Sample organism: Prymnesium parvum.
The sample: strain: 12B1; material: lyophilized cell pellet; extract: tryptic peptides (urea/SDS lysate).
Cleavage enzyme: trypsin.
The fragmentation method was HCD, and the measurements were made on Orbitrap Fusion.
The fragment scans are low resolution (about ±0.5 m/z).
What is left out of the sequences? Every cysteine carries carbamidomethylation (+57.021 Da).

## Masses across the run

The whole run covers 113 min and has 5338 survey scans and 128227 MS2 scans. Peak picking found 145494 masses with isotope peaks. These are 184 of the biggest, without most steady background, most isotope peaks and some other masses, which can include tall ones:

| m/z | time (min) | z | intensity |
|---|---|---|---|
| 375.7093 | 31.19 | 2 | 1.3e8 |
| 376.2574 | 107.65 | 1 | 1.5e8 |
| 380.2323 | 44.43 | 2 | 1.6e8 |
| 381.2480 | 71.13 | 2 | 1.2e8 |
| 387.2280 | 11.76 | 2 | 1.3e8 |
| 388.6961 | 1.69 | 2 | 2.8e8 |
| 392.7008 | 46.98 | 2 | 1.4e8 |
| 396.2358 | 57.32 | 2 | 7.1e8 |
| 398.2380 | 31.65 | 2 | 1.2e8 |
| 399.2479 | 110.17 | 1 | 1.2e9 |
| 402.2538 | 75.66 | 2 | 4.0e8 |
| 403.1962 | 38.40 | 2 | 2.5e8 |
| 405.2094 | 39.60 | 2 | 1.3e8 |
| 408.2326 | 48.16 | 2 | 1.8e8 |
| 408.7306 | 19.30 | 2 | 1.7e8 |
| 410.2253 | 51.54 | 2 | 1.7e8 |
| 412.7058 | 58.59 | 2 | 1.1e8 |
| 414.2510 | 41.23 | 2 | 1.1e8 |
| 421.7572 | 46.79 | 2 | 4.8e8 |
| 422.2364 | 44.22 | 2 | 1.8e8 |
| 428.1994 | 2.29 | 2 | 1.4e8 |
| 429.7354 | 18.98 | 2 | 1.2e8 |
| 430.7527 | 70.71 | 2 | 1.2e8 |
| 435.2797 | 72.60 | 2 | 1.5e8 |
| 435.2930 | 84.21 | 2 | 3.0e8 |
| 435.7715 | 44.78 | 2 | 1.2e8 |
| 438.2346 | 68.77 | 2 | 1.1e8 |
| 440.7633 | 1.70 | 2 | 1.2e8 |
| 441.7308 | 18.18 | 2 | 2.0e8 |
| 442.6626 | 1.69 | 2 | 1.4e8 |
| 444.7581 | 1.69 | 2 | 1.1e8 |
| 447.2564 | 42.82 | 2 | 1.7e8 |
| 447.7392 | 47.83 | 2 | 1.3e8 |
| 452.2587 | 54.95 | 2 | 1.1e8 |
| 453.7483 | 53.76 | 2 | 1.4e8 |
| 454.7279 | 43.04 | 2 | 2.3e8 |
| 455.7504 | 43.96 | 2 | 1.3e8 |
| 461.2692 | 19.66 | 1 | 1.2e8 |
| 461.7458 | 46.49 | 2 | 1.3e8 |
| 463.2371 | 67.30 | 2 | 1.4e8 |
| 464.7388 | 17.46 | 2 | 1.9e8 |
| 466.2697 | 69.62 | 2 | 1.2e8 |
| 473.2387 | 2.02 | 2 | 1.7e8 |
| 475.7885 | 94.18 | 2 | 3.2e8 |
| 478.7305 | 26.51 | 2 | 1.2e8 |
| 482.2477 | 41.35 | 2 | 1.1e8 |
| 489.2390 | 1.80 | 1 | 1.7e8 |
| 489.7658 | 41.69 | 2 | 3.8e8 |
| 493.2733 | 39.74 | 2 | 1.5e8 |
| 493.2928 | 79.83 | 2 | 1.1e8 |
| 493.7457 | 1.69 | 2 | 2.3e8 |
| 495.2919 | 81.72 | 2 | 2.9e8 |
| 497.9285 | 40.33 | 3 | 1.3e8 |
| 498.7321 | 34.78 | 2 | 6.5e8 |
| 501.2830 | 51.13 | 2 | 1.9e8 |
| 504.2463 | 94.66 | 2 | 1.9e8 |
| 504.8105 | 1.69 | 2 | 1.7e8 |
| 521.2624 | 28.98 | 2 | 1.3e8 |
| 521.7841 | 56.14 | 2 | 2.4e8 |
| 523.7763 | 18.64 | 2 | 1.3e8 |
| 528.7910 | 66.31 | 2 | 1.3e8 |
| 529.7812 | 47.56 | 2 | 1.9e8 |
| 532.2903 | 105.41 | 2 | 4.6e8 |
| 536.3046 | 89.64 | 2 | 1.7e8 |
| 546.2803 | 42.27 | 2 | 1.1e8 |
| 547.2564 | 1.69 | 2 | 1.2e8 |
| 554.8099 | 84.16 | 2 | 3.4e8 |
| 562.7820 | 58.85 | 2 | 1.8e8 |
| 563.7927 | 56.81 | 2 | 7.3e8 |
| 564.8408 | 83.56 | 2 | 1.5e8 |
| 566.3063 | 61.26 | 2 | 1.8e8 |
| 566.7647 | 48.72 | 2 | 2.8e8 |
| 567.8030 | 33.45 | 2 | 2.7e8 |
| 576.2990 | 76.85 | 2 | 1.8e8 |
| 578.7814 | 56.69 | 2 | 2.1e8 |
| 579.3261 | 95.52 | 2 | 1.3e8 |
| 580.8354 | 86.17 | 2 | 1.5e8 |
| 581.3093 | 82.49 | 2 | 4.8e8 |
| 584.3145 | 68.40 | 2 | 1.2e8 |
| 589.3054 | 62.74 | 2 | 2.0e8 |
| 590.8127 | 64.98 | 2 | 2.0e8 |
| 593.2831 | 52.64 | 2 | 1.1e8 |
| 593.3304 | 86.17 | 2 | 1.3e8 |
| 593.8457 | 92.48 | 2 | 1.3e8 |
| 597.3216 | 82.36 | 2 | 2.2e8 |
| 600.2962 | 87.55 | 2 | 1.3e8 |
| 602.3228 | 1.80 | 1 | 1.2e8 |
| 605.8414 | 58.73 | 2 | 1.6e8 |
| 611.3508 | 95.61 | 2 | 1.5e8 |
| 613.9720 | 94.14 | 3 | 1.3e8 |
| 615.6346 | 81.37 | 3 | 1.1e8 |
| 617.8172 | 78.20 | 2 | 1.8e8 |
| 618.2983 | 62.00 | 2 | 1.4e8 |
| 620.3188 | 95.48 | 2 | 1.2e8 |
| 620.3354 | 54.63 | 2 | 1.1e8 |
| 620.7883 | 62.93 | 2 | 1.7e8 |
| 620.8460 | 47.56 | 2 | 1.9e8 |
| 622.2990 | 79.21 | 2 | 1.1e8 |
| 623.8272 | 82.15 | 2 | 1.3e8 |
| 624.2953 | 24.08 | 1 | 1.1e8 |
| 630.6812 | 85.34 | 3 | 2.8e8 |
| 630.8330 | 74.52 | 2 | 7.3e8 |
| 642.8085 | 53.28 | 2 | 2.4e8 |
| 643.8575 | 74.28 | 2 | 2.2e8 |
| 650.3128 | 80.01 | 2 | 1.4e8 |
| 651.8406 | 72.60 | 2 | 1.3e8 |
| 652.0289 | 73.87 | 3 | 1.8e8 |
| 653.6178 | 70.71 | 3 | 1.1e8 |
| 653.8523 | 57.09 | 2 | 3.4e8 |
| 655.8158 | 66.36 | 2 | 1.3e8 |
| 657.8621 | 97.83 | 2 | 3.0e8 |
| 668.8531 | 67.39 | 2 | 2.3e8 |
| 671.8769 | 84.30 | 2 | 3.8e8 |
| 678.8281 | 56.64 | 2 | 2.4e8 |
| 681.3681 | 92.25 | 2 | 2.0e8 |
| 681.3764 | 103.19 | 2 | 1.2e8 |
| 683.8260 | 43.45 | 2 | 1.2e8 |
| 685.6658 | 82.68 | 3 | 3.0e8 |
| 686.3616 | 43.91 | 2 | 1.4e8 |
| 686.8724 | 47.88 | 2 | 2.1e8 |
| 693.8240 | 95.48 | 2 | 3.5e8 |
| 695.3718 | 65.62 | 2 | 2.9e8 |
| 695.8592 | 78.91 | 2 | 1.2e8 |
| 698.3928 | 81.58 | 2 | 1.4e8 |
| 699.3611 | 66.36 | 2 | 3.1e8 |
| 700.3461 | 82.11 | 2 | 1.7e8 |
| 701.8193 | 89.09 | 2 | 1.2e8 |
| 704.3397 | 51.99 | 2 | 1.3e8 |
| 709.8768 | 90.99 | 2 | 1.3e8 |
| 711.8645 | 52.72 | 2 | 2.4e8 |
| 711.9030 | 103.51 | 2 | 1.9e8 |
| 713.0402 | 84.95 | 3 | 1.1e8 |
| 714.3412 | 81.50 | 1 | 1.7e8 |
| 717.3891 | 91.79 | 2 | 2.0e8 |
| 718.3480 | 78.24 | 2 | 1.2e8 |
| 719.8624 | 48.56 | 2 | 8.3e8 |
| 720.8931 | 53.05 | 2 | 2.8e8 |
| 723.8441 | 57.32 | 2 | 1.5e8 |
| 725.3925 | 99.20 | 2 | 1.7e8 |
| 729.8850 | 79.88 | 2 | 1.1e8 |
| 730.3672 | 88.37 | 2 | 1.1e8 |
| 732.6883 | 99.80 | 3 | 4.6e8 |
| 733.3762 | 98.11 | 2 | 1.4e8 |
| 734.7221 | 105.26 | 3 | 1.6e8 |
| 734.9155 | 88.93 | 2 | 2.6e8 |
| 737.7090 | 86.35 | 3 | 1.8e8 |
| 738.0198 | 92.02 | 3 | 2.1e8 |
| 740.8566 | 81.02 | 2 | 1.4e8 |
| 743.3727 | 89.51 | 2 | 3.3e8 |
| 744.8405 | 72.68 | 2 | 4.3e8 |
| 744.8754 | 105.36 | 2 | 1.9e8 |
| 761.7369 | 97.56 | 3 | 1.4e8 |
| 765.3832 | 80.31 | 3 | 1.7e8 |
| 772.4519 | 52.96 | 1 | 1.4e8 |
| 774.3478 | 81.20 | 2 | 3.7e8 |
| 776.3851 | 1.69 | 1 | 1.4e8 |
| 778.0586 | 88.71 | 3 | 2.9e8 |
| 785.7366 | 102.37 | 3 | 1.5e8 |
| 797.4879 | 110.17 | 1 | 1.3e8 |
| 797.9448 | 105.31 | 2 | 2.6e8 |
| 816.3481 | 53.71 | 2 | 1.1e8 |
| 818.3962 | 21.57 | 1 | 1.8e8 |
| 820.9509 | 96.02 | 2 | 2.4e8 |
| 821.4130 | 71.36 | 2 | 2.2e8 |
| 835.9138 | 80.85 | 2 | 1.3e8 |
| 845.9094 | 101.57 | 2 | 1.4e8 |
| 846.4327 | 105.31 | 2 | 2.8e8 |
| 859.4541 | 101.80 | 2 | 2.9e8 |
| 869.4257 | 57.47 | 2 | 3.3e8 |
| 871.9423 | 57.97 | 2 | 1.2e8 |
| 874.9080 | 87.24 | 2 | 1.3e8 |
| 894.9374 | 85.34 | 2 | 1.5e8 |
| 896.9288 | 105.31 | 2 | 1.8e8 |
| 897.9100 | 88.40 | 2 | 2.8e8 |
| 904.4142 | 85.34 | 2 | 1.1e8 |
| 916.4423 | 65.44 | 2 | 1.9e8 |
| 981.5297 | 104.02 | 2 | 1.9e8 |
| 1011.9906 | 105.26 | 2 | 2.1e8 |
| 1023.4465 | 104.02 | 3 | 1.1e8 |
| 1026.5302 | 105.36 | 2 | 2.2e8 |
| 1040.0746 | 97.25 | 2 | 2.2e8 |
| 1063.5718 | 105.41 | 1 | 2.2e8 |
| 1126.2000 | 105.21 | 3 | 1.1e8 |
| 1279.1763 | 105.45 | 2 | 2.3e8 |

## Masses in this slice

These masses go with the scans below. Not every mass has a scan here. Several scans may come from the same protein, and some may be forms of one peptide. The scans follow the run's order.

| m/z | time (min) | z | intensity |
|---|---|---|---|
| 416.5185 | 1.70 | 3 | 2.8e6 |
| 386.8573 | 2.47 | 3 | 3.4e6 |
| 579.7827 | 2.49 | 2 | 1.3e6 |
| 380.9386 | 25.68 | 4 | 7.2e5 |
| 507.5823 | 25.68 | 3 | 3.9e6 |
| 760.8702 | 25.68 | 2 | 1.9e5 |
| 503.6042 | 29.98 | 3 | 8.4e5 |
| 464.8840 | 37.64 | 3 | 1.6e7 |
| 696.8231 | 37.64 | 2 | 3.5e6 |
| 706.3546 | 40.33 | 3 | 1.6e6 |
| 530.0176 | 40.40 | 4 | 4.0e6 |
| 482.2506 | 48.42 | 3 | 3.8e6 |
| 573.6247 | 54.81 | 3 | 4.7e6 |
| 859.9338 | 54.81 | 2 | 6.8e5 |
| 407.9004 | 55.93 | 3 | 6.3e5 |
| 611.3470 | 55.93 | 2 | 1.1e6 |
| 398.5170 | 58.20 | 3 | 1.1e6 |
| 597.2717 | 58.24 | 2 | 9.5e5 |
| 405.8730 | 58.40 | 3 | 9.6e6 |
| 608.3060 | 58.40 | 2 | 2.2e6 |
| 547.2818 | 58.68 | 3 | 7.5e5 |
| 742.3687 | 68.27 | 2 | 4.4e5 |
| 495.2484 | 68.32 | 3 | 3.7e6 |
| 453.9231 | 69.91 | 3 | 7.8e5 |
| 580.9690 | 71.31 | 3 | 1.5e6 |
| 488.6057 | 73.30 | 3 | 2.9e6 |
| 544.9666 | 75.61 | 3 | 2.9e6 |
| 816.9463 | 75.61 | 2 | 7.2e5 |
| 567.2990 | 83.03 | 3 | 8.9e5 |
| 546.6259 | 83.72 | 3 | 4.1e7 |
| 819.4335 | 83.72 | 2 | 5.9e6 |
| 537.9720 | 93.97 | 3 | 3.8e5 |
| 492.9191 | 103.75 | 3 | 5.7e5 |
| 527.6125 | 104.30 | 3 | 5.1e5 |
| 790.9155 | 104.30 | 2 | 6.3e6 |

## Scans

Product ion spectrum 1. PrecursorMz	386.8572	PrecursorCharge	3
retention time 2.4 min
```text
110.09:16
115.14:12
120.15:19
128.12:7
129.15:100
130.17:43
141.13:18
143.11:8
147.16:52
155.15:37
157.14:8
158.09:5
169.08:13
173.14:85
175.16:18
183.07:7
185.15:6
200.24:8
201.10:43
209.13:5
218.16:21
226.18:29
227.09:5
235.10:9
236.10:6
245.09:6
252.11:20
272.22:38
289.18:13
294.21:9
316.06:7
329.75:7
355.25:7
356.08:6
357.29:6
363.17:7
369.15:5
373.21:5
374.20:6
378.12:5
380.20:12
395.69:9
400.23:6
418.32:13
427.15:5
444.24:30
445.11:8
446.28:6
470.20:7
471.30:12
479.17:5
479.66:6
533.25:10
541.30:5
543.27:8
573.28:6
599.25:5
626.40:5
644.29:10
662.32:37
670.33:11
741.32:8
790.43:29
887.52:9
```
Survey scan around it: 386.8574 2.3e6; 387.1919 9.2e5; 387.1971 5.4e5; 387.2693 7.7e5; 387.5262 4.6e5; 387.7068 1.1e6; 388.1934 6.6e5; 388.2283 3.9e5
Putative peptide: AEAPKEDEAAK
Conf.: 0.99
Other contenders: none in contention
Source protein: Elongation factor 1-beta (AB1Y20_000683, A0AB34K8Q3)
Fragment matches: 129.15 -> y1-18; 147.16 -> y1; 173.14 -> a2; 183.07 -> b2-18; 200.24 -> y2-18; 201.10 -> b2; 218.16 -> y2; 272.22 -> b3; 289.18 -> y3; 369.15 -> b4; 395.69 -> y7^2+; 400.23 -> y4-18; 418.32 -> y4; 444.24 -> y8^2+; 533.25 -> y5; 626.40 -> b6; 644.29 -> y6-18; 662.32 -> y6; 741.32 -> b7; 790.43 -> y7; 887.52 -> y8

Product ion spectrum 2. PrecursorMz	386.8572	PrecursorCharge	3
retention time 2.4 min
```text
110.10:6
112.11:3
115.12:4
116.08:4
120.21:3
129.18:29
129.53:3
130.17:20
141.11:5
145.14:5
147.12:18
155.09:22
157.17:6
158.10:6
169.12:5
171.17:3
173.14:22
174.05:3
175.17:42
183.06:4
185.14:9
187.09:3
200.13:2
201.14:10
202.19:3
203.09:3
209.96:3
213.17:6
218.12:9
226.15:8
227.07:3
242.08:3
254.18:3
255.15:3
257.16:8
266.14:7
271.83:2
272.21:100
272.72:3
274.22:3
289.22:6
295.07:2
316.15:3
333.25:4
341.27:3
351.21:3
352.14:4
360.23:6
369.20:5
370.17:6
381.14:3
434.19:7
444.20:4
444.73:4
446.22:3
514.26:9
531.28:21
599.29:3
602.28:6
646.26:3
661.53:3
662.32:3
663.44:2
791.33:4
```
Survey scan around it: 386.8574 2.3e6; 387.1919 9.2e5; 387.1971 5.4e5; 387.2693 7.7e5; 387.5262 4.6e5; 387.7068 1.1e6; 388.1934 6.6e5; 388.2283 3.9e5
The same precursor as scan 1 and at about the same time. Recurring here: that scan's b2, b3, b4, y1, y2 and y3.
Putative peptide: AEAPKEDEAAK
Conf.: 0.99
Other contenders: none in contention
Source protein: Elongation factor 1-beta (AB1Y20_000683, A0AB34K8Q3)
Fragment matches: 129.18 -> y1-18; 147.12 -> y1; 173.14 -> a2; 183.06 -> b2-18; 185.14 -> b4^2+; 200.13 -> y2-18; 201.14 -> b2; 218.12 -> y2; 254.18 -> b3-18; 272.21 -> b3; 289.22 -> y3; 351.21 -> b4-18; 369.20 -> b4

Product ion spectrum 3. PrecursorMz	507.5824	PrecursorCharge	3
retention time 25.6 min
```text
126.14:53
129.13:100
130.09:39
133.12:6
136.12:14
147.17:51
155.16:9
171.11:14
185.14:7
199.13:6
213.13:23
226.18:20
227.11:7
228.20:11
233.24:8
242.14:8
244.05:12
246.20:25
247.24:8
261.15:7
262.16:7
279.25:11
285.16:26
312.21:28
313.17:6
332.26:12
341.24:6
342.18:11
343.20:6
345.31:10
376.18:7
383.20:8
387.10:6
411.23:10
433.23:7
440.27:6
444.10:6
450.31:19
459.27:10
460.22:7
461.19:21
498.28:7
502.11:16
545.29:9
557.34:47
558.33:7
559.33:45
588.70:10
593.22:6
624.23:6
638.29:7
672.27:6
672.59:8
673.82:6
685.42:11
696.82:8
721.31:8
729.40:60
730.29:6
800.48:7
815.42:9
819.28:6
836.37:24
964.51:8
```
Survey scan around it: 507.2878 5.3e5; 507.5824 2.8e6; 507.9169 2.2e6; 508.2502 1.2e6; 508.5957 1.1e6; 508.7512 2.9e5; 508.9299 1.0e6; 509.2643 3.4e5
Putative peptide: KDCGPYDKPDVVK
Conf.: 0.99
Other contenders: none in contention
Source protein: 40S ribosomal protein S15 (AB1Y20_017524, A0AB34JMX0)
Fragment matches: 129.13 -> y1-18; 136.12 -> immonium Y; 147.17 -> y1; 226.18 -> b2-18; 228.20 -> y2-18; 244.05 -> b2; 246.20 -> y2; 279.25 -> y5^2+; 345.31 -> y3; 376.18 -> a3; 387.10 -> b3-17; 433.23 -> a4; 444.10 -> b4-17; 461.19 -> b4; 557.34 -> y5; 559.33 -> y10^2+; 588.70 -> b10^2+; 638.29 -> b11^2+; 685.42 -> y6; 696.82 -> y12^2+; 721.31 -> b6; 800.48 -> y7; 819.28 -> b7-17; 836.37 -> b7; 964.51 -> b8

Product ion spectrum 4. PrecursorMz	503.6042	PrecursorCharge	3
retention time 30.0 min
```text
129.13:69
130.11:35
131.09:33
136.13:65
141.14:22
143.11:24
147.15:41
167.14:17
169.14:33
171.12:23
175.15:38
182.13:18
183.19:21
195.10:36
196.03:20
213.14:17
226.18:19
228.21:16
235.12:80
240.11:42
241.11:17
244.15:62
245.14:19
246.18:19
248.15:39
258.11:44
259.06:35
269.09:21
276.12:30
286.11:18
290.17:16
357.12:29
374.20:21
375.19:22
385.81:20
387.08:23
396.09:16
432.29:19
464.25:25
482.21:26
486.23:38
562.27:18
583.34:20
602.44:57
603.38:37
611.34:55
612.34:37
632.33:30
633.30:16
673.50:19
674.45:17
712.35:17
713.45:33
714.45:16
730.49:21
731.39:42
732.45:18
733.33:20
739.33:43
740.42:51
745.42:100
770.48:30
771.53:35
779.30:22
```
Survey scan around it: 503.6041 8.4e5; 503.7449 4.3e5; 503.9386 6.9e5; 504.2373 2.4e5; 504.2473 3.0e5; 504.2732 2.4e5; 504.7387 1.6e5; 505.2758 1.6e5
Putative peptide: ERPVEQPAAVSTPK
Conf.: 0.99
Other contenders: none in contention
Source protein: Vesicle-fusing ATPase (AB1Y20_005178, A0AB34J5U5)
Fragment matches: 129.13 -> y1-18; 147.15 -> y1; 226.18 -> y2-18; 244.15 -> y2; 258.11 -> a2; 286.11 -> b2; 385.81 -> y8^2+; 432.29 -> y4; 464.25 -> b4-18; 482.21 -> b4; 602.44 -> y6; 611.34 -> b5; 739.33 -> b6; 770.48 -> y8

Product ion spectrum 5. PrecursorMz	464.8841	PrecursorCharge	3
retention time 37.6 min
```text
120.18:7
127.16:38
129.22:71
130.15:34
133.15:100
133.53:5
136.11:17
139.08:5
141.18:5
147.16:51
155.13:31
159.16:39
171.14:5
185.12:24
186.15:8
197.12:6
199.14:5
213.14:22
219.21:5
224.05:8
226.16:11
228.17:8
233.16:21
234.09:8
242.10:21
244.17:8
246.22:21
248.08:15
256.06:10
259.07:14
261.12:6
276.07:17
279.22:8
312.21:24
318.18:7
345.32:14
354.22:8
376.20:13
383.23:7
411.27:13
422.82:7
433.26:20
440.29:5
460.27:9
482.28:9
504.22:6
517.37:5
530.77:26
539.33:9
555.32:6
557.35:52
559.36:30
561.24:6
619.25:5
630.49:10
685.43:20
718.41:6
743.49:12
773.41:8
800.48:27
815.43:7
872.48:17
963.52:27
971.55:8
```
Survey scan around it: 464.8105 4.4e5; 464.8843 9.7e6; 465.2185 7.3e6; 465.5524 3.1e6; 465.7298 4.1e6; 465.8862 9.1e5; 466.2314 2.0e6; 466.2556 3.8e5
Relative to scan 3, the neutral mass is about 128.09 Da lighter. Recurring here: that scan's y1, y2, y3, y5, y5^2+, y6, y7 and y10^2+.
Putative peptide: DCGPYDKPDVVK
Conf.: 0.99
Other contenders: none in contention
Source protein: 40S ribosomal protein S15 (AB1Y20_017524, A0AB34JMX0)
Fragment matches: 129.22 -> y1-18; 136.11 -> immonium Y; 147.16 -> y1; 228.17 -> y2-18; 246.22 -> y2; 248.08 -> a2; 276.07 -> b2; 279.22 -> y5^2+; 345.32 -> y3; 460.27 -> y4; 482.28 -> y8^2+; 530.77 -> y9^2+; 539.33 -> y5-18; 557.35 -> y5; 559.36 -> y10^2+; 630.49 -> y11-18^2+; 685.43 -> y6; 800.48 -> y7; 963.52 -> y8

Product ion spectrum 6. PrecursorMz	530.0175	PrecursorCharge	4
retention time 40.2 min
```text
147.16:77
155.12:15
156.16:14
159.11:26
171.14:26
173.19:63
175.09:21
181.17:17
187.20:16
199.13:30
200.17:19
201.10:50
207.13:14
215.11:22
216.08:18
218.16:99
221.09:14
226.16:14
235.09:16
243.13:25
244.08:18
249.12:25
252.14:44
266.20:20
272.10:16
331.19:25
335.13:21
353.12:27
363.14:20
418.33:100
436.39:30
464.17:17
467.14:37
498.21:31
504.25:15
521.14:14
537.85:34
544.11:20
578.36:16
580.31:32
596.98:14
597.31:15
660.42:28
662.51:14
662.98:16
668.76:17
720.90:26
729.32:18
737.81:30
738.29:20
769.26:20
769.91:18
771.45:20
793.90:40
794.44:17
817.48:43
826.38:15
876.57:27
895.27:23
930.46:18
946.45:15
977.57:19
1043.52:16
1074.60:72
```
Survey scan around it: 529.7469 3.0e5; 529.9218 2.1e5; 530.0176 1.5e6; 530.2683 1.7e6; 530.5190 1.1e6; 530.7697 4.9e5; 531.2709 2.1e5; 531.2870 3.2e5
Putative peptide: LSQHNPTQHPTSEELSIAK
Conf.: 0.99
Other contenders: none in contention
Source protein: Small COPII coat GTPase SAR1 (AB1Y20_008458, A0AB34IT72)
Fragment matches: 147.16 -> y1; 173.19 -> a2; 201.10 -> b2; 218.16 -> y2; 266.20 -> y5^2+; 331.19 -> y3; 418.33 -> y4; 537.85 -> y10^2+; 580.31 -> b5; 597.31 -> y16^3+ or y11-18^2+; 660.42 -> y6; 729.32 -> b13^2+; 771.45 -> y7-18; 793.90 -> b14^2+; 817.48 -> y15-18^2+; 826.38 -> y15^2+; 876.57 -> y8; 895.27 -> y16^2+; 977.57 -> y9; 1043.52 -> b9; 1074.60 -> y10

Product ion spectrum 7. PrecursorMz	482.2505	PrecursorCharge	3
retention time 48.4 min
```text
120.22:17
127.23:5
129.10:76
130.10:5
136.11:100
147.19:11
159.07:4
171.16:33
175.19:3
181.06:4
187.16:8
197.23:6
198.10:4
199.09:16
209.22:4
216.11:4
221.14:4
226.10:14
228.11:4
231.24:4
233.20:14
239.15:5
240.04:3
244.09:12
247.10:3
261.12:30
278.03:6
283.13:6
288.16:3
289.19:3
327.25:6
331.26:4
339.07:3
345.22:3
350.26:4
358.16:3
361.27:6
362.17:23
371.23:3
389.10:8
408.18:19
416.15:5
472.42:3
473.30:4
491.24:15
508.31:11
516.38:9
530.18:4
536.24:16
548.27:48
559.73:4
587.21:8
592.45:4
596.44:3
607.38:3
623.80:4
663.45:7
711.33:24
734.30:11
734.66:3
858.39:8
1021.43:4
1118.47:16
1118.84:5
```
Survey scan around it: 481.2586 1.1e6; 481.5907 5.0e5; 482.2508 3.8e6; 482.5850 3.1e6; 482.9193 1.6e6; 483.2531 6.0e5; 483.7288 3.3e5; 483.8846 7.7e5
Putative peptide: VVKPYFYGETNK
Conf.: 0.99
Other contenders: none in contention
Source protein: Vesicle-fusing ATPase (AB1Y20_005178, A0AB34J5U5)
Fragment matches: 120.22 -> immonium F; 129.10 -> y1-18; 136.11 -> immonium Y; 147.19 -> y1; 171.16 -> a2; 181.06 -> b2-18; 199.09 -> b2; 244.09 -> y2-17; 261.12 -> y2; 327.25 -> b3; 345.22 -> y3-17; 362.17 -> y3; 473.30 -> y4-18; 491.24 -> y4; 530.18 -> y5-18; 548.27 -> y5; 559.73 -> y9^2+; 587.21 -> b5; 623.80 -> y10^2+; 711.33 -> y6; 734.30 -> b6; 858.39 -> y7; 1021.43 -> y8; 1118.47 -> y9

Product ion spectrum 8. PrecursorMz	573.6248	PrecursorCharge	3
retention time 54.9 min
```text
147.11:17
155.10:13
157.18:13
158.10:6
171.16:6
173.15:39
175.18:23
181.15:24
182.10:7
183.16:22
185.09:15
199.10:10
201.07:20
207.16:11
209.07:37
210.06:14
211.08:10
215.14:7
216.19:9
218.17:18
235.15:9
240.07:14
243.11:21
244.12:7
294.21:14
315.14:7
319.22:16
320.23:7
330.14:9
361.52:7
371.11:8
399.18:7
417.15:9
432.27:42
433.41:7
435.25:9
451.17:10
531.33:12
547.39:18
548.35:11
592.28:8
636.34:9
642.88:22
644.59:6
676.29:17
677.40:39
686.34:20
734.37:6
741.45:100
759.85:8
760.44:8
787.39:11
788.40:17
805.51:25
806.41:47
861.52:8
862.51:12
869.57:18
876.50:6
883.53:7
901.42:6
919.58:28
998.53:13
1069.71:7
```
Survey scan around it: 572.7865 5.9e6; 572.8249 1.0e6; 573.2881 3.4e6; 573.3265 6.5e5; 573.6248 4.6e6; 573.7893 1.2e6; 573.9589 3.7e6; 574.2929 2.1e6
Putative peptide: EAFSTNAEKPLVAADR
Conf.: 0.99
Other contenders: none in contention
Source protein: PDZ domain-containing protein (AB1Y20_007720, A0AB34IVU3)
Fragment matches: 157.18 -> y1-18; 173.15 -> a2; 175.18 -> y1; 181.15 -> y3^2+; 183.16 -> b2-18; 201.07 -> b2; 330.14 -> b3-18; 432.27 -> y4; 433.41 -> y4 M+1; 435.25 -> b4 or y8^2+; 531.33 -> y5; 592.28 -> y11^2+; 642.88 -> y12^2+; 677.40 -> y13-18^2+; 686.34 -> y13^2+; 741.45 -> y7; 759.85 -> y14^2+; 869.57 -> y8; 998.53 -> y9; 1069.71 -> y10

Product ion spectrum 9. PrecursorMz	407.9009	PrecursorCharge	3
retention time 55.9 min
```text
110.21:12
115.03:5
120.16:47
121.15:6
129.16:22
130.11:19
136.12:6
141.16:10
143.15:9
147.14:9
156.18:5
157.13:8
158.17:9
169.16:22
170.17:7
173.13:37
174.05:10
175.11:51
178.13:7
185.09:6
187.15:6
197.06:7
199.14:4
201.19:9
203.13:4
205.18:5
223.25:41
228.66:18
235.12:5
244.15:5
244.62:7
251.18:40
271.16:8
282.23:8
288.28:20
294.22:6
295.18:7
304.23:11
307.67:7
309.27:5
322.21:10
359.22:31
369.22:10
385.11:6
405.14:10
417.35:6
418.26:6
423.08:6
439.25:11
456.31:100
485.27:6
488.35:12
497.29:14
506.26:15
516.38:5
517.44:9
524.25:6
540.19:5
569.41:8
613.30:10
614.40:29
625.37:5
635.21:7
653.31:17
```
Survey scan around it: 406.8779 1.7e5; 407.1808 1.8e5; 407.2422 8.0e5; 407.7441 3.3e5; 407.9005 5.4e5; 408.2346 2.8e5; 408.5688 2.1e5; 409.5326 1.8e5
Putative peptide: HIATTELPALR
Conf.: 0.99
Other contenders: none in contention
Source protein: BRK domain-containing protein (AB1Y20_013409, A0AB34IFQ7)
Fragment matches: 157.13 -> y1-18; 175.11 -> y1; 223.25 -> a2; 228.66 -> y4^2+; 251.18 -> b2; 271.16 -> y2-17; 288.28 -> y2; 294.22 -> a3; 304.23 -> b3-18; 322.21 -> b3; 359.22 -> y3; 405.14 -> b4-18; 439.25 -> y4-17; 456.31 -> y4; 506.26 -> b5-18; 569.41 -> y5; 653.31 -> b6

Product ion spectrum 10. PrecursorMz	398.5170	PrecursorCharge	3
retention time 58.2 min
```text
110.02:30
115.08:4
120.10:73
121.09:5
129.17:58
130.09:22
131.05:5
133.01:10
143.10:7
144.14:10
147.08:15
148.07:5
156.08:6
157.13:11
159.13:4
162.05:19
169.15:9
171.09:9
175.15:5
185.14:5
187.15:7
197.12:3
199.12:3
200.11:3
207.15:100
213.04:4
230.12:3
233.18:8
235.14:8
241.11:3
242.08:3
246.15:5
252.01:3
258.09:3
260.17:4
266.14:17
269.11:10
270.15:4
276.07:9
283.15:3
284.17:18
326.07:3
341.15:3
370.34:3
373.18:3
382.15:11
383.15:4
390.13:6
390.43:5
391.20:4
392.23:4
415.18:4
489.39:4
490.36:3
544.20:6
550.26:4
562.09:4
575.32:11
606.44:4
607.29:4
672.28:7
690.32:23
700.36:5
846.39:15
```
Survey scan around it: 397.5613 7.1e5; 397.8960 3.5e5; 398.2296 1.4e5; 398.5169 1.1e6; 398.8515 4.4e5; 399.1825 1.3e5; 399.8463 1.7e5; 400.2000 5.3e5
Putative peptide: SFLGVDCMHK
Conf.: 0.99
Other contenders: none in contention
Source protein: T-complex protein 1 subunit epsilon (AB1Y20_000202, A0AB34K7T6)
Fragment matches: 110.02 -> immonium H; 120.10 -> immonium F; 129.17 -> y1-18; 147.08 -> y1; 207.15 -> a2; 235.14 -> b2; 266.14 -> y2-18; 284.17 -> y2; 575.32 -> y4; 690.32 -> y5; 846.39 -> y7

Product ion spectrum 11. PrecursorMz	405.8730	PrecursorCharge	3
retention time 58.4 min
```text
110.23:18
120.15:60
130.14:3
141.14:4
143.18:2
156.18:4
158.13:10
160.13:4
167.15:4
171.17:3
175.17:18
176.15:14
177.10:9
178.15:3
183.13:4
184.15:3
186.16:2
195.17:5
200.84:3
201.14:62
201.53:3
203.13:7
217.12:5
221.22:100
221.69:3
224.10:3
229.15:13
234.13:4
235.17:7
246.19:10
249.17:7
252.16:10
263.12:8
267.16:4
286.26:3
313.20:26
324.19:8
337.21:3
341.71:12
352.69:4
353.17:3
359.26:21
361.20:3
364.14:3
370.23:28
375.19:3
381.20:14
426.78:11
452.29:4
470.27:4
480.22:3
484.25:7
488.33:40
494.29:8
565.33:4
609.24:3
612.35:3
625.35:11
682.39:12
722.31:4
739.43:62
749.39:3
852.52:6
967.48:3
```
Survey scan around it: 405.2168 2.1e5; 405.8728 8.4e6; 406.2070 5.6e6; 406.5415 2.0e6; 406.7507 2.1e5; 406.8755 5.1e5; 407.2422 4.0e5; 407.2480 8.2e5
Putative peptide: TFDLGGHEIAR
Conf.: 0.99
Other contenders: none in contention
Source protein: Small COPII coat GTPase SAR1 (AB1Y20_008458, A0AB34IT72)
Fragment matches: 110.23 -> immonium H; 120.15 -> immonium F; 158.13 -> y1-17; 175.17 -> y1; 221.22 -> a2; 229.15 -> y2-17; 246.19 -> y2; 249.17 -> b2; 313.20 -> y5^2+; 341.71 -> y6^2+; 359.26 -> y3; 364.14 -> b3; 370.23 -> y7^2+; 426.78 -> y8^2+; 470.27 -> y4-18; 484.25 -> y9^2+; 488.33 -> y4; 625.35 -> y5; 682.39 -> y6; 739.43 -> y7; 852.52 -> y8; 967.48 -> y9

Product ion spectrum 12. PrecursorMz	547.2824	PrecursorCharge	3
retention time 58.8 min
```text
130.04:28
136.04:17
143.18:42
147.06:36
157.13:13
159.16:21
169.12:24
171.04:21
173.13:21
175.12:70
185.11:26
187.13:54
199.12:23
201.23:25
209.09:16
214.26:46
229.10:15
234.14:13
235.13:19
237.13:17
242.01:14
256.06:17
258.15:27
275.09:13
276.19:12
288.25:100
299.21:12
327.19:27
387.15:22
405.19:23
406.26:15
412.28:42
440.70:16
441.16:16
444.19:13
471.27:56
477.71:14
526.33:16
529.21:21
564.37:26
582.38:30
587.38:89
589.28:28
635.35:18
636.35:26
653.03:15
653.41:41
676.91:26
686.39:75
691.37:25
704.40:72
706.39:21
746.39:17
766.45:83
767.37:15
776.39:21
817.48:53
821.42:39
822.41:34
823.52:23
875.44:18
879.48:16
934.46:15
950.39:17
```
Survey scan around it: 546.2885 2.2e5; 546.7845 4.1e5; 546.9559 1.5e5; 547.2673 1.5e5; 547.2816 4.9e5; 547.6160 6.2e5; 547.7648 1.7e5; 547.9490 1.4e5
Putative peptide: RTLTDVHIDGEDLR
Conf.: 0.99
Other contenders: none in contention
Source protein: BRK domain-containing protein (AB1Y20_013409, A0AB34IFQ7)
Fragment matches: 157.13 -> y1-18; 175.12 -> y1; 258.15 -> b2; 288.25 -> y2; 412.28 -> b7^2+; 477.71 -> y8^2+; 526.33 -> b9^2+; 587.38 -> b5; 589.28 -> y5; 635.35 -> y11^2+; 676.91 -> b12^2+; 686.39 -> b6; 704.40 -> y6; 817.48 -> y7

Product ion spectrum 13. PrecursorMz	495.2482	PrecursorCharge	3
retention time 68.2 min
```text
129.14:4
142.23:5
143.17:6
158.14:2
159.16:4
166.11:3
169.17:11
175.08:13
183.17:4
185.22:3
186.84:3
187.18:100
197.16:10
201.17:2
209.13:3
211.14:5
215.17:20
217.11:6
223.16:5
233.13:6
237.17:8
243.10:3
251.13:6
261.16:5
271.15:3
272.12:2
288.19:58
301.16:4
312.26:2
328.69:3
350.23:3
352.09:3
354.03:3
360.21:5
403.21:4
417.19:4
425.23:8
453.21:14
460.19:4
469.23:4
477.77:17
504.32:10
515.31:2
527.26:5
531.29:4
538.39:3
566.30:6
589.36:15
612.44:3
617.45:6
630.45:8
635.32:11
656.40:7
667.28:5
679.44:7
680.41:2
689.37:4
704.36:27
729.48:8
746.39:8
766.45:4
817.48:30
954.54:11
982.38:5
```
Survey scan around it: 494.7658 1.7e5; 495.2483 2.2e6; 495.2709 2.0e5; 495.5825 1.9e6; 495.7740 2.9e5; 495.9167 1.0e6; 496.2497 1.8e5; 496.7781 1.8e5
Relative to scan 12, this peptide measures about 156.10 Da lighter. The peaks in common include that scan's y1, y5, y6, y7, y8^2+ and y11^2+.
Putative peptide: TLTDVHIDGEDLR
Conf.: 0.99
Other contenders: none in contention
Source protein: BRK domain-containing protein (AB1Y20_013409, A0AB34IFQ7)
Fragment matches: 158.14 -> y1-17; 175.08 -> y1; 187.18 -> a2; 197.16 -> b2-18; 215.17 -> b2; 288.19 -> y2 or a3; 477.77 -> y8^2+; 515.31 -> y4-17; 527.26 -> y9^2+; 589.36 -> y5; 635.32 -> y11^2+; 667.28 -> b6; 704.36 -> y6; 817.48 -> y7; 954.54 -> y8

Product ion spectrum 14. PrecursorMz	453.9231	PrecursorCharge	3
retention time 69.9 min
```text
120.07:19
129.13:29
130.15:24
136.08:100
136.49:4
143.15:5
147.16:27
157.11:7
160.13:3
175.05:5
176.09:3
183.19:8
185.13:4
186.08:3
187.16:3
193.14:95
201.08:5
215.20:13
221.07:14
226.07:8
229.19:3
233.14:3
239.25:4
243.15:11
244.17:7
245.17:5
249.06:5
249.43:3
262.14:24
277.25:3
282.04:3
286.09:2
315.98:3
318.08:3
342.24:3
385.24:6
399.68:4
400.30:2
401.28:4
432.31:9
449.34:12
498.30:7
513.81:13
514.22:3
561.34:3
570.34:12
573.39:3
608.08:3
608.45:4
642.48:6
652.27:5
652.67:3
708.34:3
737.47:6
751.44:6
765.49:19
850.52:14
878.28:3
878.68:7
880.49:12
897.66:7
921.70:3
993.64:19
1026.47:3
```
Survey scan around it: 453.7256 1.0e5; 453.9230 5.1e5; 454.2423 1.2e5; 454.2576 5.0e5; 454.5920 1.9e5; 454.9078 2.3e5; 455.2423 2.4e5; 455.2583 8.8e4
Putative peptide: GYLEVRPIGIDK
Conf.: 0.99
Other contenders: none in contention
Source protein: CBM20 domain-containing protein (AB1Y20_005174, A0AB34J3I5)
Fragment matches: 129.13 -> y1-18; 136.08 -> immonium Y; 147.16 -> y1; 193.14 -> a2; 221.07 -> b2; 262.14 -> y2; 432.31 -> y4; 449.34 -> y8^2+; 513.81 -> y9^2+; 570.34 -> y10^2+; 642.48 -> y6; 897.66 -> y8

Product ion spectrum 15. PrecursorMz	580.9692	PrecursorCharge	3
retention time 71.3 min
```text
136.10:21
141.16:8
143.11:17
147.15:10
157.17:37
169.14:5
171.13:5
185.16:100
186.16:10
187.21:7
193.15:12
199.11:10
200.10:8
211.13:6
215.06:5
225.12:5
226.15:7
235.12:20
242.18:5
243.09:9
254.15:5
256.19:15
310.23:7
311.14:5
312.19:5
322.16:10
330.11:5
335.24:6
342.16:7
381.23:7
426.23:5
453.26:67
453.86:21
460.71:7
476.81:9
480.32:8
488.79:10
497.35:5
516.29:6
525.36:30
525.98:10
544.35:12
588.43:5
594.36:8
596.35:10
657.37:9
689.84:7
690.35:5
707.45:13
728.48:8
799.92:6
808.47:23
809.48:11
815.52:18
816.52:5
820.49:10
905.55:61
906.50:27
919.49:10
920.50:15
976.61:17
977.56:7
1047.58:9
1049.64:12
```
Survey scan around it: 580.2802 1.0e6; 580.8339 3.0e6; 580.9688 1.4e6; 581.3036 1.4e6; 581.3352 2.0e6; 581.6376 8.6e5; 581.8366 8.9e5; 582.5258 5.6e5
Putative peptide: AAGYTLDPHSAIGVAAAR
Conf.: 0.99
Other contenders: none in contention
Source protein: threonine synthase (AB1Y20_002881, A0AB34JC00)
Fragment matches: 136.10 -> immonium Y; 143.11 -> b2; 157.17 -> y1-18; 335.24 -> a4; 476.81 -> y10^2+; 525.36 -> y11^2+; 544.35 -> y6; 657.37 -> y7; 689.84 -> y14^2+; 728.48 -> y8; 799.92 -> y16^2+; 815.52 -> y9; 816.52 -> y9 M+1; 1049.64 -> y11

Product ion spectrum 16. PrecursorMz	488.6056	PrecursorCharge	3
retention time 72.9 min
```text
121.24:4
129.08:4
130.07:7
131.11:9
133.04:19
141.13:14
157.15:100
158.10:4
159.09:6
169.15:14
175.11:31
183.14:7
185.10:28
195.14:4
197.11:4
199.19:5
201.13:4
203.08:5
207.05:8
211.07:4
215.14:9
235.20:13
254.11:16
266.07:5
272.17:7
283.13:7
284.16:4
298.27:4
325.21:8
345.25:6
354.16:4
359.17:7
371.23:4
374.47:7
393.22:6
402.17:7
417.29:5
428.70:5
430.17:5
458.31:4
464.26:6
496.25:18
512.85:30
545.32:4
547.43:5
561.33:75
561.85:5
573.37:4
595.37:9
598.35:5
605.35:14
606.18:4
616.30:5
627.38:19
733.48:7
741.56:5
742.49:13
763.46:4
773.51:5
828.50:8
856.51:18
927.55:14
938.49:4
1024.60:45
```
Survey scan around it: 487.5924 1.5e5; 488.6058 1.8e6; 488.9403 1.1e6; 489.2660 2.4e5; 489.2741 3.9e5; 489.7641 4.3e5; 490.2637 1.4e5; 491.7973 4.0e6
Putative peptide: AISAPPANFVHALR
Conf.: 0.99
Other contenders: none in contention
Source protein: Elongation factor 1-beta (AB1Y20_000683, A0AB34K8Q3)
Fragment matches: 157.15 -> a2 or y1-18; 175.11 -> y1; 185.10 -> b2; 254.11 -> b3-18; 272.17 -> b3; 325.21 -> b4-18; 359.17 -> y3; 428.70 -> y7^2+; 464.26 -> y8^2+; 496.25 -> y4; 512.85 -> y9^2+; 561.33 -> y10^2+; 595.37 -> y5; 742.49 -> y6; 856.51 -> y7; 927.55 -> y8; 1024.60 -> y9

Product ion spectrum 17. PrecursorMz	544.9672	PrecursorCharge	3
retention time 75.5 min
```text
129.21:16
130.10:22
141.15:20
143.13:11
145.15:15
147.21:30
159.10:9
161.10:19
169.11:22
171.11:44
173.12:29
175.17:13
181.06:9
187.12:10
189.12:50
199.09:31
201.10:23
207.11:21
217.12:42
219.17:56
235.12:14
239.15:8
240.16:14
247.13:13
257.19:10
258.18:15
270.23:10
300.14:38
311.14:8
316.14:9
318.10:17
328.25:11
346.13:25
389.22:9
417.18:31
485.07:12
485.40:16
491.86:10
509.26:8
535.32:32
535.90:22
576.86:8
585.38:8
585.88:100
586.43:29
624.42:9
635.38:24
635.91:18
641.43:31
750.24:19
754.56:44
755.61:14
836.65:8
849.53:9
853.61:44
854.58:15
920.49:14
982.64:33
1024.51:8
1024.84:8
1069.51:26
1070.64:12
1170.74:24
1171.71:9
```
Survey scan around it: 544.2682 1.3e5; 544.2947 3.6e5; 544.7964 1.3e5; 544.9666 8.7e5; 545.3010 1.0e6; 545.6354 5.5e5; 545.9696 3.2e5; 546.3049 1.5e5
Putative peptide: ESFVTSEVIRPLQK
Conf.: 0.99
Other contenders: none in contention
Source protein: BRK domain-containing protein (AB1Y20_013409, A0AB34IFQ7)
Fragment matches: 130.10 -> y1-17; 147.21 -> y1; 189.12 -> a2; 199.09 -> b2-18; 217.12 -> b2; 257.19 -> y2-18; 258.18 -> y2-17; 346.13 -> b3-18; 485.40 -> y4; 491.86 -> y8^2+; 535.32 -> y9^2+; 585.88 -> y10^2+; 624.42 -> y5-17; 635.38 -> y11^2+; 641.43 -> y5; 754.56 -> y6; 755.61 -> y6 M+1; 853.61 -> y7; 854.58 -> y7 M+1; 982.64 -> y8; 1170.74 -> y10; 1171.71 -> y10 M+1

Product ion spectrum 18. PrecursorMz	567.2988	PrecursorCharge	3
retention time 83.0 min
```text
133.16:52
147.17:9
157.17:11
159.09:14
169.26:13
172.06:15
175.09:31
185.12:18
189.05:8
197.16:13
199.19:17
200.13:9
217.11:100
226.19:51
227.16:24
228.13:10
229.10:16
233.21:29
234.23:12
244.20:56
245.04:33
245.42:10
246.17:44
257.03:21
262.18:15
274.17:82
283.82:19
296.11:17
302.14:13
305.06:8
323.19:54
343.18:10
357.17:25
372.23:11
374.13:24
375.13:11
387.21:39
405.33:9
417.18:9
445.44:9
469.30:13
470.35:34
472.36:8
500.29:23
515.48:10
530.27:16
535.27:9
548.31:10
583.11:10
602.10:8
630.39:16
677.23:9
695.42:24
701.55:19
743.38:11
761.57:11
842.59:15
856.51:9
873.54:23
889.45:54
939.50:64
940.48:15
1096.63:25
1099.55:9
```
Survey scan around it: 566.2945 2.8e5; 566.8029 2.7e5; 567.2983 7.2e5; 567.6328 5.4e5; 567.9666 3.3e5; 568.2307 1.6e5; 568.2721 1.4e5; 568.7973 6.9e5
Putative peptide: LCILTCPFEPPKPK
Conf.: 0.99
Other contenders: none in contention
Source protein: T-complex protein 1 subunit epsilon (AB1Y20_000202, A0AB34K7T6)
Fragment matches: 147.17 -> y1; 226.19 -> y2-18; 244.20 -> y2; 246.17 -> a2; 274.17 -> b2; 283.82 -> y5^2+; 372.23 -> y3; 387.21 -> b3; 469.30 -> y4; 470.35 -> y8^2+; 500.29 -> b4; 695.42 -> y6; 743.38 -> b6-18; 842.59 -> y7; 939.50 -> y8; 940.48 -> y8 M+1; 1099.55 -> y9

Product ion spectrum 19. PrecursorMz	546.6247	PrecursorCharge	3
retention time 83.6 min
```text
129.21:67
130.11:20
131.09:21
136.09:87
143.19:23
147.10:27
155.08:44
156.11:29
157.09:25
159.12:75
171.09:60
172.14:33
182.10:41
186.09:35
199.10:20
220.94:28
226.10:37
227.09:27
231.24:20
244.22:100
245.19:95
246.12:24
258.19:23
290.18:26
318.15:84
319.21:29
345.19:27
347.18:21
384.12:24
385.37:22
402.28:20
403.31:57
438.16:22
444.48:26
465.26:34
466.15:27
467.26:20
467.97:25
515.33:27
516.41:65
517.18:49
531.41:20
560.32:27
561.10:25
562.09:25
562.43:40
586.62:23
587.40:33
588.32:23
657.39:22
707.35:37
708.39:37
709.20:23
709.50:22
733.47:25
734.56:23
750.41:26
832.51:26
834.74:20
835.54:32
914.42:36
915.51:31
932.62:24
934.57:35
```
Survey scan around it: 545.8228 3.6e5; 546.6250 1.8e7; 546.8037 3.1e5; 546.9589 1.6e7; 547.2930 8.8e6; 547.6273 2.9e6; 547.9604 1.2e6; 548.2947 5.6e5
Putative peptide: GGKPGYFPTFALGTPK
Conf.: 0.99
Other contenders: none in contention
Source protein: Uncharacterized protein (AB1Y20_023070, A0AB34JC28)
Fragment matches: 136.09 -> immonium Y; 147.10 -> y1; 199.10 -> b5^2+; 226.10 -> y2-18 or b3-17; 244.22 -> y2; 258.19 -> y5^2+; 345.19 -> y3; 402.28 -> y4; 515.33 -> y5; 560.32 -> b6; 562.43 -> b11^2+; 707.35 -> b7; 733.47 -> y7

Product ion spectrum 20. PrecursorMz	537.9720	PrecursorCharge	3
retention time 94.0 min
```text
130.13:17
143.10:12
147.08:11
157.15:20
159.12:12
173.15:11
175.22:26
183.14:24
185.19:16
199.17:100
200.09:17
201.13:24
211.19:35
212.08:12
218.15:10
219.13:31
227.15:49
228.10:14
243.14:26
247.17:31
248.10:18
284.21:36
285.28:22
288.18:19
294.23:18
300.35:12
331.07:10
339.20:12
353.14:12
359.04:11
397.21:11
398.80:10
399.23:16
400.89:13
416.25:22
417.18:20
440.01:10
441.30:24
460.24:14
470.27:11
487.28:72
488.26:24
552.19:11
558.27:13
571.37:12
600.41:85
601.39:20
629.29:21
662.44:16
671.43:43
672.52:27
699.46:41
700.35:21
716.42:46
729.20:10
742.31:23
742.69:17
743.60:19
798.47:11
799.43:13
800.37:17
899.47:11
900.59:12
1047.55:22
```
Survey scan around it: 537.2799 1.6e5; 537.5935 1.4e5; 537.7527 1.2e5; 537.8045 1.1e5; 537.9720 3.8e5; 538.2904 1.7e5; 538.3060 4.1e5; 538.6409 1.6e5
Putative peptide: LLEPLFTVAGSSLHK
Conf.: 0.99
Other contenders: none in contention
Source protein: C3H1-type domain-containing protein (AB1Y20_005488, A0AB34J6P6)
Fragment matches: 130.13 -> y1-17; 147.08 -> y1; 199.17 -> a2; 227.15 -> b2; 284.21 -> y2; 397.21 -> y3; 571.37 -> y5; 629.29 -> y12^2+; 699.46 -> y7; 700.35 -> y7 M+1; 798.47 -> y8; 899.47 -> y9

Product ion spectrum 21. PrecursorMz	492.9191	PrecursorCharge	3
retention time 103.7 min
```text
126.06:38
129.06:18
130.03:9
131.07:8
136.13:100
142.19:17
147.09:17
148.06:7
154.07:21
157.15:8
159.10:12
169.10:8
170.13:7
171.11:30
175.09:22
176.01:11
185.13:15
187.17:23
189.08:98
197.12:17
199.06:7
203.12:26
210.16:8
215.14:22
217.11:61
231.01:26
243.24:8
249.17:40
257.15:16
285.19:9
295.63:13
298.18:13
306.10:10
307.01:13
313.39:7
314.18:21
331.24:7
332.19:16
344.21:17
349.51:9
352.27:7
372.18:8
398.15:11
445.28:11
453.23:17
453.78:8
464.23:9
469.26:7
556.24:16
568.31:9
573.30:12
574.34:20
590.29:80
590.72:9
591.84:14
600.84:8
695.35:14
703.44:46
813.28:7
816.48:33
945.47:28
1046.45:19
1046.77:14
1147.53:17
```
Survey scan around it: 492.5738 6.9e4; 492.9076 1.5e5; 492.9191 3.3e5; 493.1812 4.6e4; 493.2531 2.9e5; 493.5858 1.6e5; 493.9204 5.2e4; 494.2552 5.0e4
Putative peptide: SEITTELLHFMR
Conf.: 0.99
Other contenders: none in contention
Source protein: EF-hand domain-containing protein (AB1Y20_020672, A0AB34JY38)
Fragment matches: 157.15 -> y1-18; 175.09 -> y1; 189.08 -> a2; 199.06 -> b2-18; 217.11 -> b2; 295.63 -> y4^2+; 306.10 -> y2; 331.24 -> b6^2+; 352.27 -> y5^2+; 453.23 -> y3; 464.23 -> y11^3+ or y7-18^2+; 573.30 -> y4-17; 574.34 -> y9^2+; 590.29 -> y4; 695.35 -> y11^2+; 703.44 -> y5; 816.48 -> y6; 945.47 -> y7; 1046.45 -> y8; 1147.53 -> y9

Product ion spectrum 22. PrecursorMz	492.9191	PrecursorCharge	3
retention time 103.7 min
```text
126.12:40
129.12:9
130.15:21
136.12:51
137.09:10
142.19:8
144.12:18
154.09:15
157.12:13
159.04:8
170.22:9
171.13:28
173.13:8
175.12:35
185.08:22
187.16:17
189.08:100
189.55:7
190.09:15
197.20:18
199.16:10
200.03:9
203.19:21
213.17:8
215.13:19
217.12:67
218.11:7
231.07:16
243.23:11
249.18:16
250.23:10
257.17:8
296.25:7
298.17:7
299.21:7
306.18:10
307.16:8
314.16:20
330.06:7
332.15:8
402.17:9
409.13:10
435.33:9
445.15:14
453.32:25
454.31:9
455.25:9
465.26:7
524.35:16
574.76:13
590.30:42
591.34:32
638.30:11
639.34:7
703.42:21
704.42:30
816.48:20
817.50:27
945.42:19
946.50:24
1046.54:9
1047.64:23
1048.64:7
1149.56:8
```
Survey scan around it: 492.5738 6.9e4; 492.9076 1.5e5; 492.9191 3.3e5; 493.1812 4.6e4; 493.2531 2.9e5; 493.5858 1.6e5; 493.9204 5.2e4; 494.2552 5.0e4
Same precursor as scan 21 and at about the same time. The peaks in common include that scan's y1, y2, y3, y4, y5, y6, y7 and y8.
Putative peptide: SEITTELLHFMR
Conf.: 0.99
Other contenders: none in contention
Source protein: EF-hand domain-containing protein (AB1Y20_020672, A0AB34JY38)
Fragment matches: 157.12 -> y1-18; 175.12 -> y1; 189.08 -> a2; 199.16 -> b2-18; 217.12 -> b2; 306.18 -> y2; 330.06 -> b3; 435.33 -> b8-18^2+ or y3-18; 453.32 -> y3; 454.31 -> y3 M+1; 590.30 -> y4; 703.42 -> y5; 816.48 -> y6; 945.42 -> y7; 1046.54 -> y8

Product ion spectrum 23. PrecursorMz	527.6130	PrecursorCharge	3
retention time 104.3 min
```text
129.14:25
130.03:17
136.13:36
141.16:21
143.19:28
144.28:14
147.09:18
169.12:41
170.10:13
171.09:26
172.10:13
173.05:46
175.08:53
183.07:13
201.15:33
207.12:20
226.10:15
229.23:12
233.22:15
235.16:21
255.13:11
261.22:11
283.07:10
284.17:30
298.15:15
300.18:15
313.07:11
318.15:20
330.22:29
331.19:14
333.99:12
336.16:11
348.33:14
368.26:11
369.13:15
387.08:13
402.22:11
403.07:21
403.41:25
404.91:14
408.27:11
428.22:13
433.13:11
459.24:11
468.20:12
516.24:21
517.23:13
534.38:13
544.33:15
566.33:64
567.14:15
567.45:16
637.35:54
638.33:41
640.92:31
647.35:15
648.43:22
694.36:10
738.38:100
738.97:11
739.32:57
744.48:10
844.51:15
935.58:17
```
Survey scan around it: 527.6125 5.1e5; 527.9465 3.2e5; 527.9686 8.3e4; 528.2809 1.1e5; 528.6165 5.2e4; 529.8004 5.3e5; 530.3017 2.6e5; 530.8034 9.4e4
Putative peptide: LSFLGEPVTAYVER
Conf.: 0.99
Other contenders: none in contention
Source protein: BRK domain-containing protein (AB1Y20_013409, A0AB34IFQ7)
Fragment matches: 136.13 -> immonium Y; 173.05 -> a2; 175.08 -> y1; 201.15 -> b2; 330.22 -> b3-18; 566.33 -> y4; 567.14 -> y4 M+1; 637.35 -> y5; 647.35 -> b6; 738.38 -> y6; 744.48 -> b7

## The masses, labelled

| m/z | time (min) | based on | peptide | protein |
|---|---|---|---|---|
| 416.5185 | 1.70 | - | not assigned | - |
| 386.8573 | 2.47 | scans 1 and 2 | AEAPKEDEAAK | Elongation factor 1-beta (A0AB34K8Q3) |
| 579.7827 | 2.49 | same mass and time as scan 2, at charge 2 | AEAPKEDEAAK | Elongation factor 1-beta (A0AB34K8Q3) |
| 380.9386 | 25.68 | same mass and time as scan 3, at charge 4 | KDCGPYDKPDVVK | 40S ribosomal protein S15 (A0AB34JMX0) |
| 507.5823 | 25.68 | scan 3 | KDCGPYDKPDVVK | 40S ribosomal protein S15 (A0AB34JMX0) |
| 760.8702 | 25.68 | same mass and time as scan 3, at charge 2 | KDCGPYDKPDVVK | 40S ribosomal protein S15 (A0AB34JMX0) |
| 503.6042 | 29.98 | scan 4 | ERPVEQPAAVSTPK | Vesicle-fusing ATPase (A0AB34J5U5) |
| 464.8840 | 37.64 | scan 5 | DCGPYDKPDVVK | 40S ribosomal protein S15 (A0AB34JMX0) |
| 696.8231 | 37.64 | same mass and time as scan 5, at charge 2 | DCGPYDKPDVVK | 40S ribosomal protein S15 (A0AB34JMX0) |
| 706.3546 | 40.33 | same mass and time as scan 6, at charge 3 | LSQHNPTQHPTSEELSIAK | Small COPII coat GTPase SAR1 (A0AB34IT72) |
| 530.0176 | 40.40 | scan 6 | LSQHNPTQHPTSEELSIAK | Small COPII coat GTPase SAR1 (A0AB34IT72) |
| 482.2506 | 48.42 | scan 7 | VVKPYFYGETNK | Vesicle-fusing ATPase (A0AB34J5U5) |
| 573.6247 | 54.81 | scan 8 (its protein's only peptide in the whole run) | EAFSTNAEKPLVAADR | PDZ domain-containing protein (A0AB34IVU3) (rests on one peptide) |
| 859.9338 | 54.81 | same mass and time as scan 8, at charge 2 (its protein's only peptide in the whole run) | EAFSTNAEKPLVAADR | PDZ domain-containing protein (A0AB34IVU3) (rests on one peptide) |
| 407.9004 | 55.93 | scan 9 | HIATTELPALR | BRK domain-containing protein (A0AB34IFQ7) |
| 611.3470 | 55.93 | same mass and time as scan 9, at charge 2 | HIATTELPALR | BRK domain-containing protein (A0AB34IFQ7) |
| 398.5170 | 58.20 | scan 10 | SFLGVDCMHK | T-complex protein 1 subunit epsilon (A0AB34K7T6) |
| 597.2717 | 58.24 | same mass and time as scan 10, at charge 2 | SFLGVDCMHK | T-complex protein 1 subunit epsilon (A0AB34K7T6) |
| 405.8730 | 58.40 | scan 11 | TFDLGGHEIAR | Small COPII coat GTPase SAR1 (A0AB34IT72) |
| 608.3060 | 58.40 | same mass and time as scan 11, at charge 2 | TFDLGGHEIAR | Small COPII coat GTPase SAR1 (A0AB34IT72) |
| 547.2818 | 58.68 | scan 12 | RTLTDVHIDGEDLR | BRK domain-containing protein (A0AB34IFQ7) |
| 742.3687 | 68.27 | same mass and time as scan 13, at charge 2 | TLTDVHIDGEDLR | BRK domain-containing protein (A0AB34IFQ7) |
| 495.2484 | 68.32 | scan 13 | TLTDVHIDGEDLR | BRK domain-containing protein (A0AB34IFQ7) |
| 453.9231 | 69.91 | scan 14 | GYLEVRPIGIDK | CBM20 domain-containing protein (A0AB34J3I5) |
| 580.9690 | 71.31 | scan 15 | AAGYTLDPHSAIGVAAAR | threonine synthase (A0AB34JC00) |
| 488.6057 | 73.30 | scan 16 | AISAPPANFVHALR | Elongation factor 1-beta (A0AB34K8Q3) |
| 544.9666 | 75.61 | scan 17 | ESFVTSEVIRPLQK | BRK domain-containing protein (A0AB34IFQ7) |
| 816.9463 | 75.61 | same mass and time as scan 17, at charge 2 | ESFVTSEVIRPLQK | BRK domain-containing protein (A0AB34IFQ7) |
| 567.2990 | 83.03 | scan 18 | LCILTCPFEPPKPK | T-complex protein 1 subunit epsilon (A0AB34K7T6) |
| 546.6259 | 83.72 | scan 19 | GGKPGYFPTFALGTPK | Uncharacterized protein (A0AB34JC28) |
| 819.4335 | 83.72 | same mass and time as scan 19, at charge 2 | GGKPGYFPTFALGTPK | Uncharacterized protein (A0AB34JC28) |
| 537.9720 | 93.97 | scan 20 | LLEPLFTVAGSSLHK | C3H1-type domain-containing protein (A0AB34J6P6) |
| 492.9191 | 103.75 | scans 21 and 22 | SEITTELLHFMR | EF-hand domain-containing protein (A0AB34JY38) |
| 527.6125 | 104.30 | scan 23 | LSFLGEPVTAYVER | BRK domain-containing protein (A0AB34IFQ7) |
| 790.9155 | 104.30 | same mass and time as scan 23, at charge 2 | LSFLGEPVTAYVER | BRK domain-containing protein (A0AB34IFQ7) |

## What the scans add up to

- Scans 1, 2 and 16: 2 peptides of Elongation factor 1-beta (AB1Y20_000683, A0AB34K8Q3). These scans cover residues 35-48 and 116-126 of its 326 residues.
- Scans 3 and 5: 2 peptides of 40S ribosomal protein S15 (AB1Y20_017524, A0AB34JMX0). These scans cover residues 70-82 of its 150 residues.
- Scans 4 and 7: 2 peptides of Vesicle-fusing ATPase (AB1Y20_005178, A0AB34J5U5). These scans cover residues 89-102 and 218-229 of its 888 residues.
- Scans 6 and 11: 2 peptides of Small COPII coat GTPase SAR1 (AB1Y20_008458, A0AB34IT72). These scans cover residues 45-63 and 68-78 of its 191 residues.
- Scans 9, 12, 13, 17 and 23: 5 peptides of BRK domain-containing protein (AB1Y20_013409, A0AB34IFQ7). These scans cover residues 856-866, 1063-1076, 1268-1281 and 1396-1409 of its 1529 residues.
- Scans 10 and 18: 2 peptides of T-complex protein 1 subunit epsilon (AB1Y20_000202, A0AB34K7T6). These scans cover residues 242-255 and 481-490 of its 534 residues.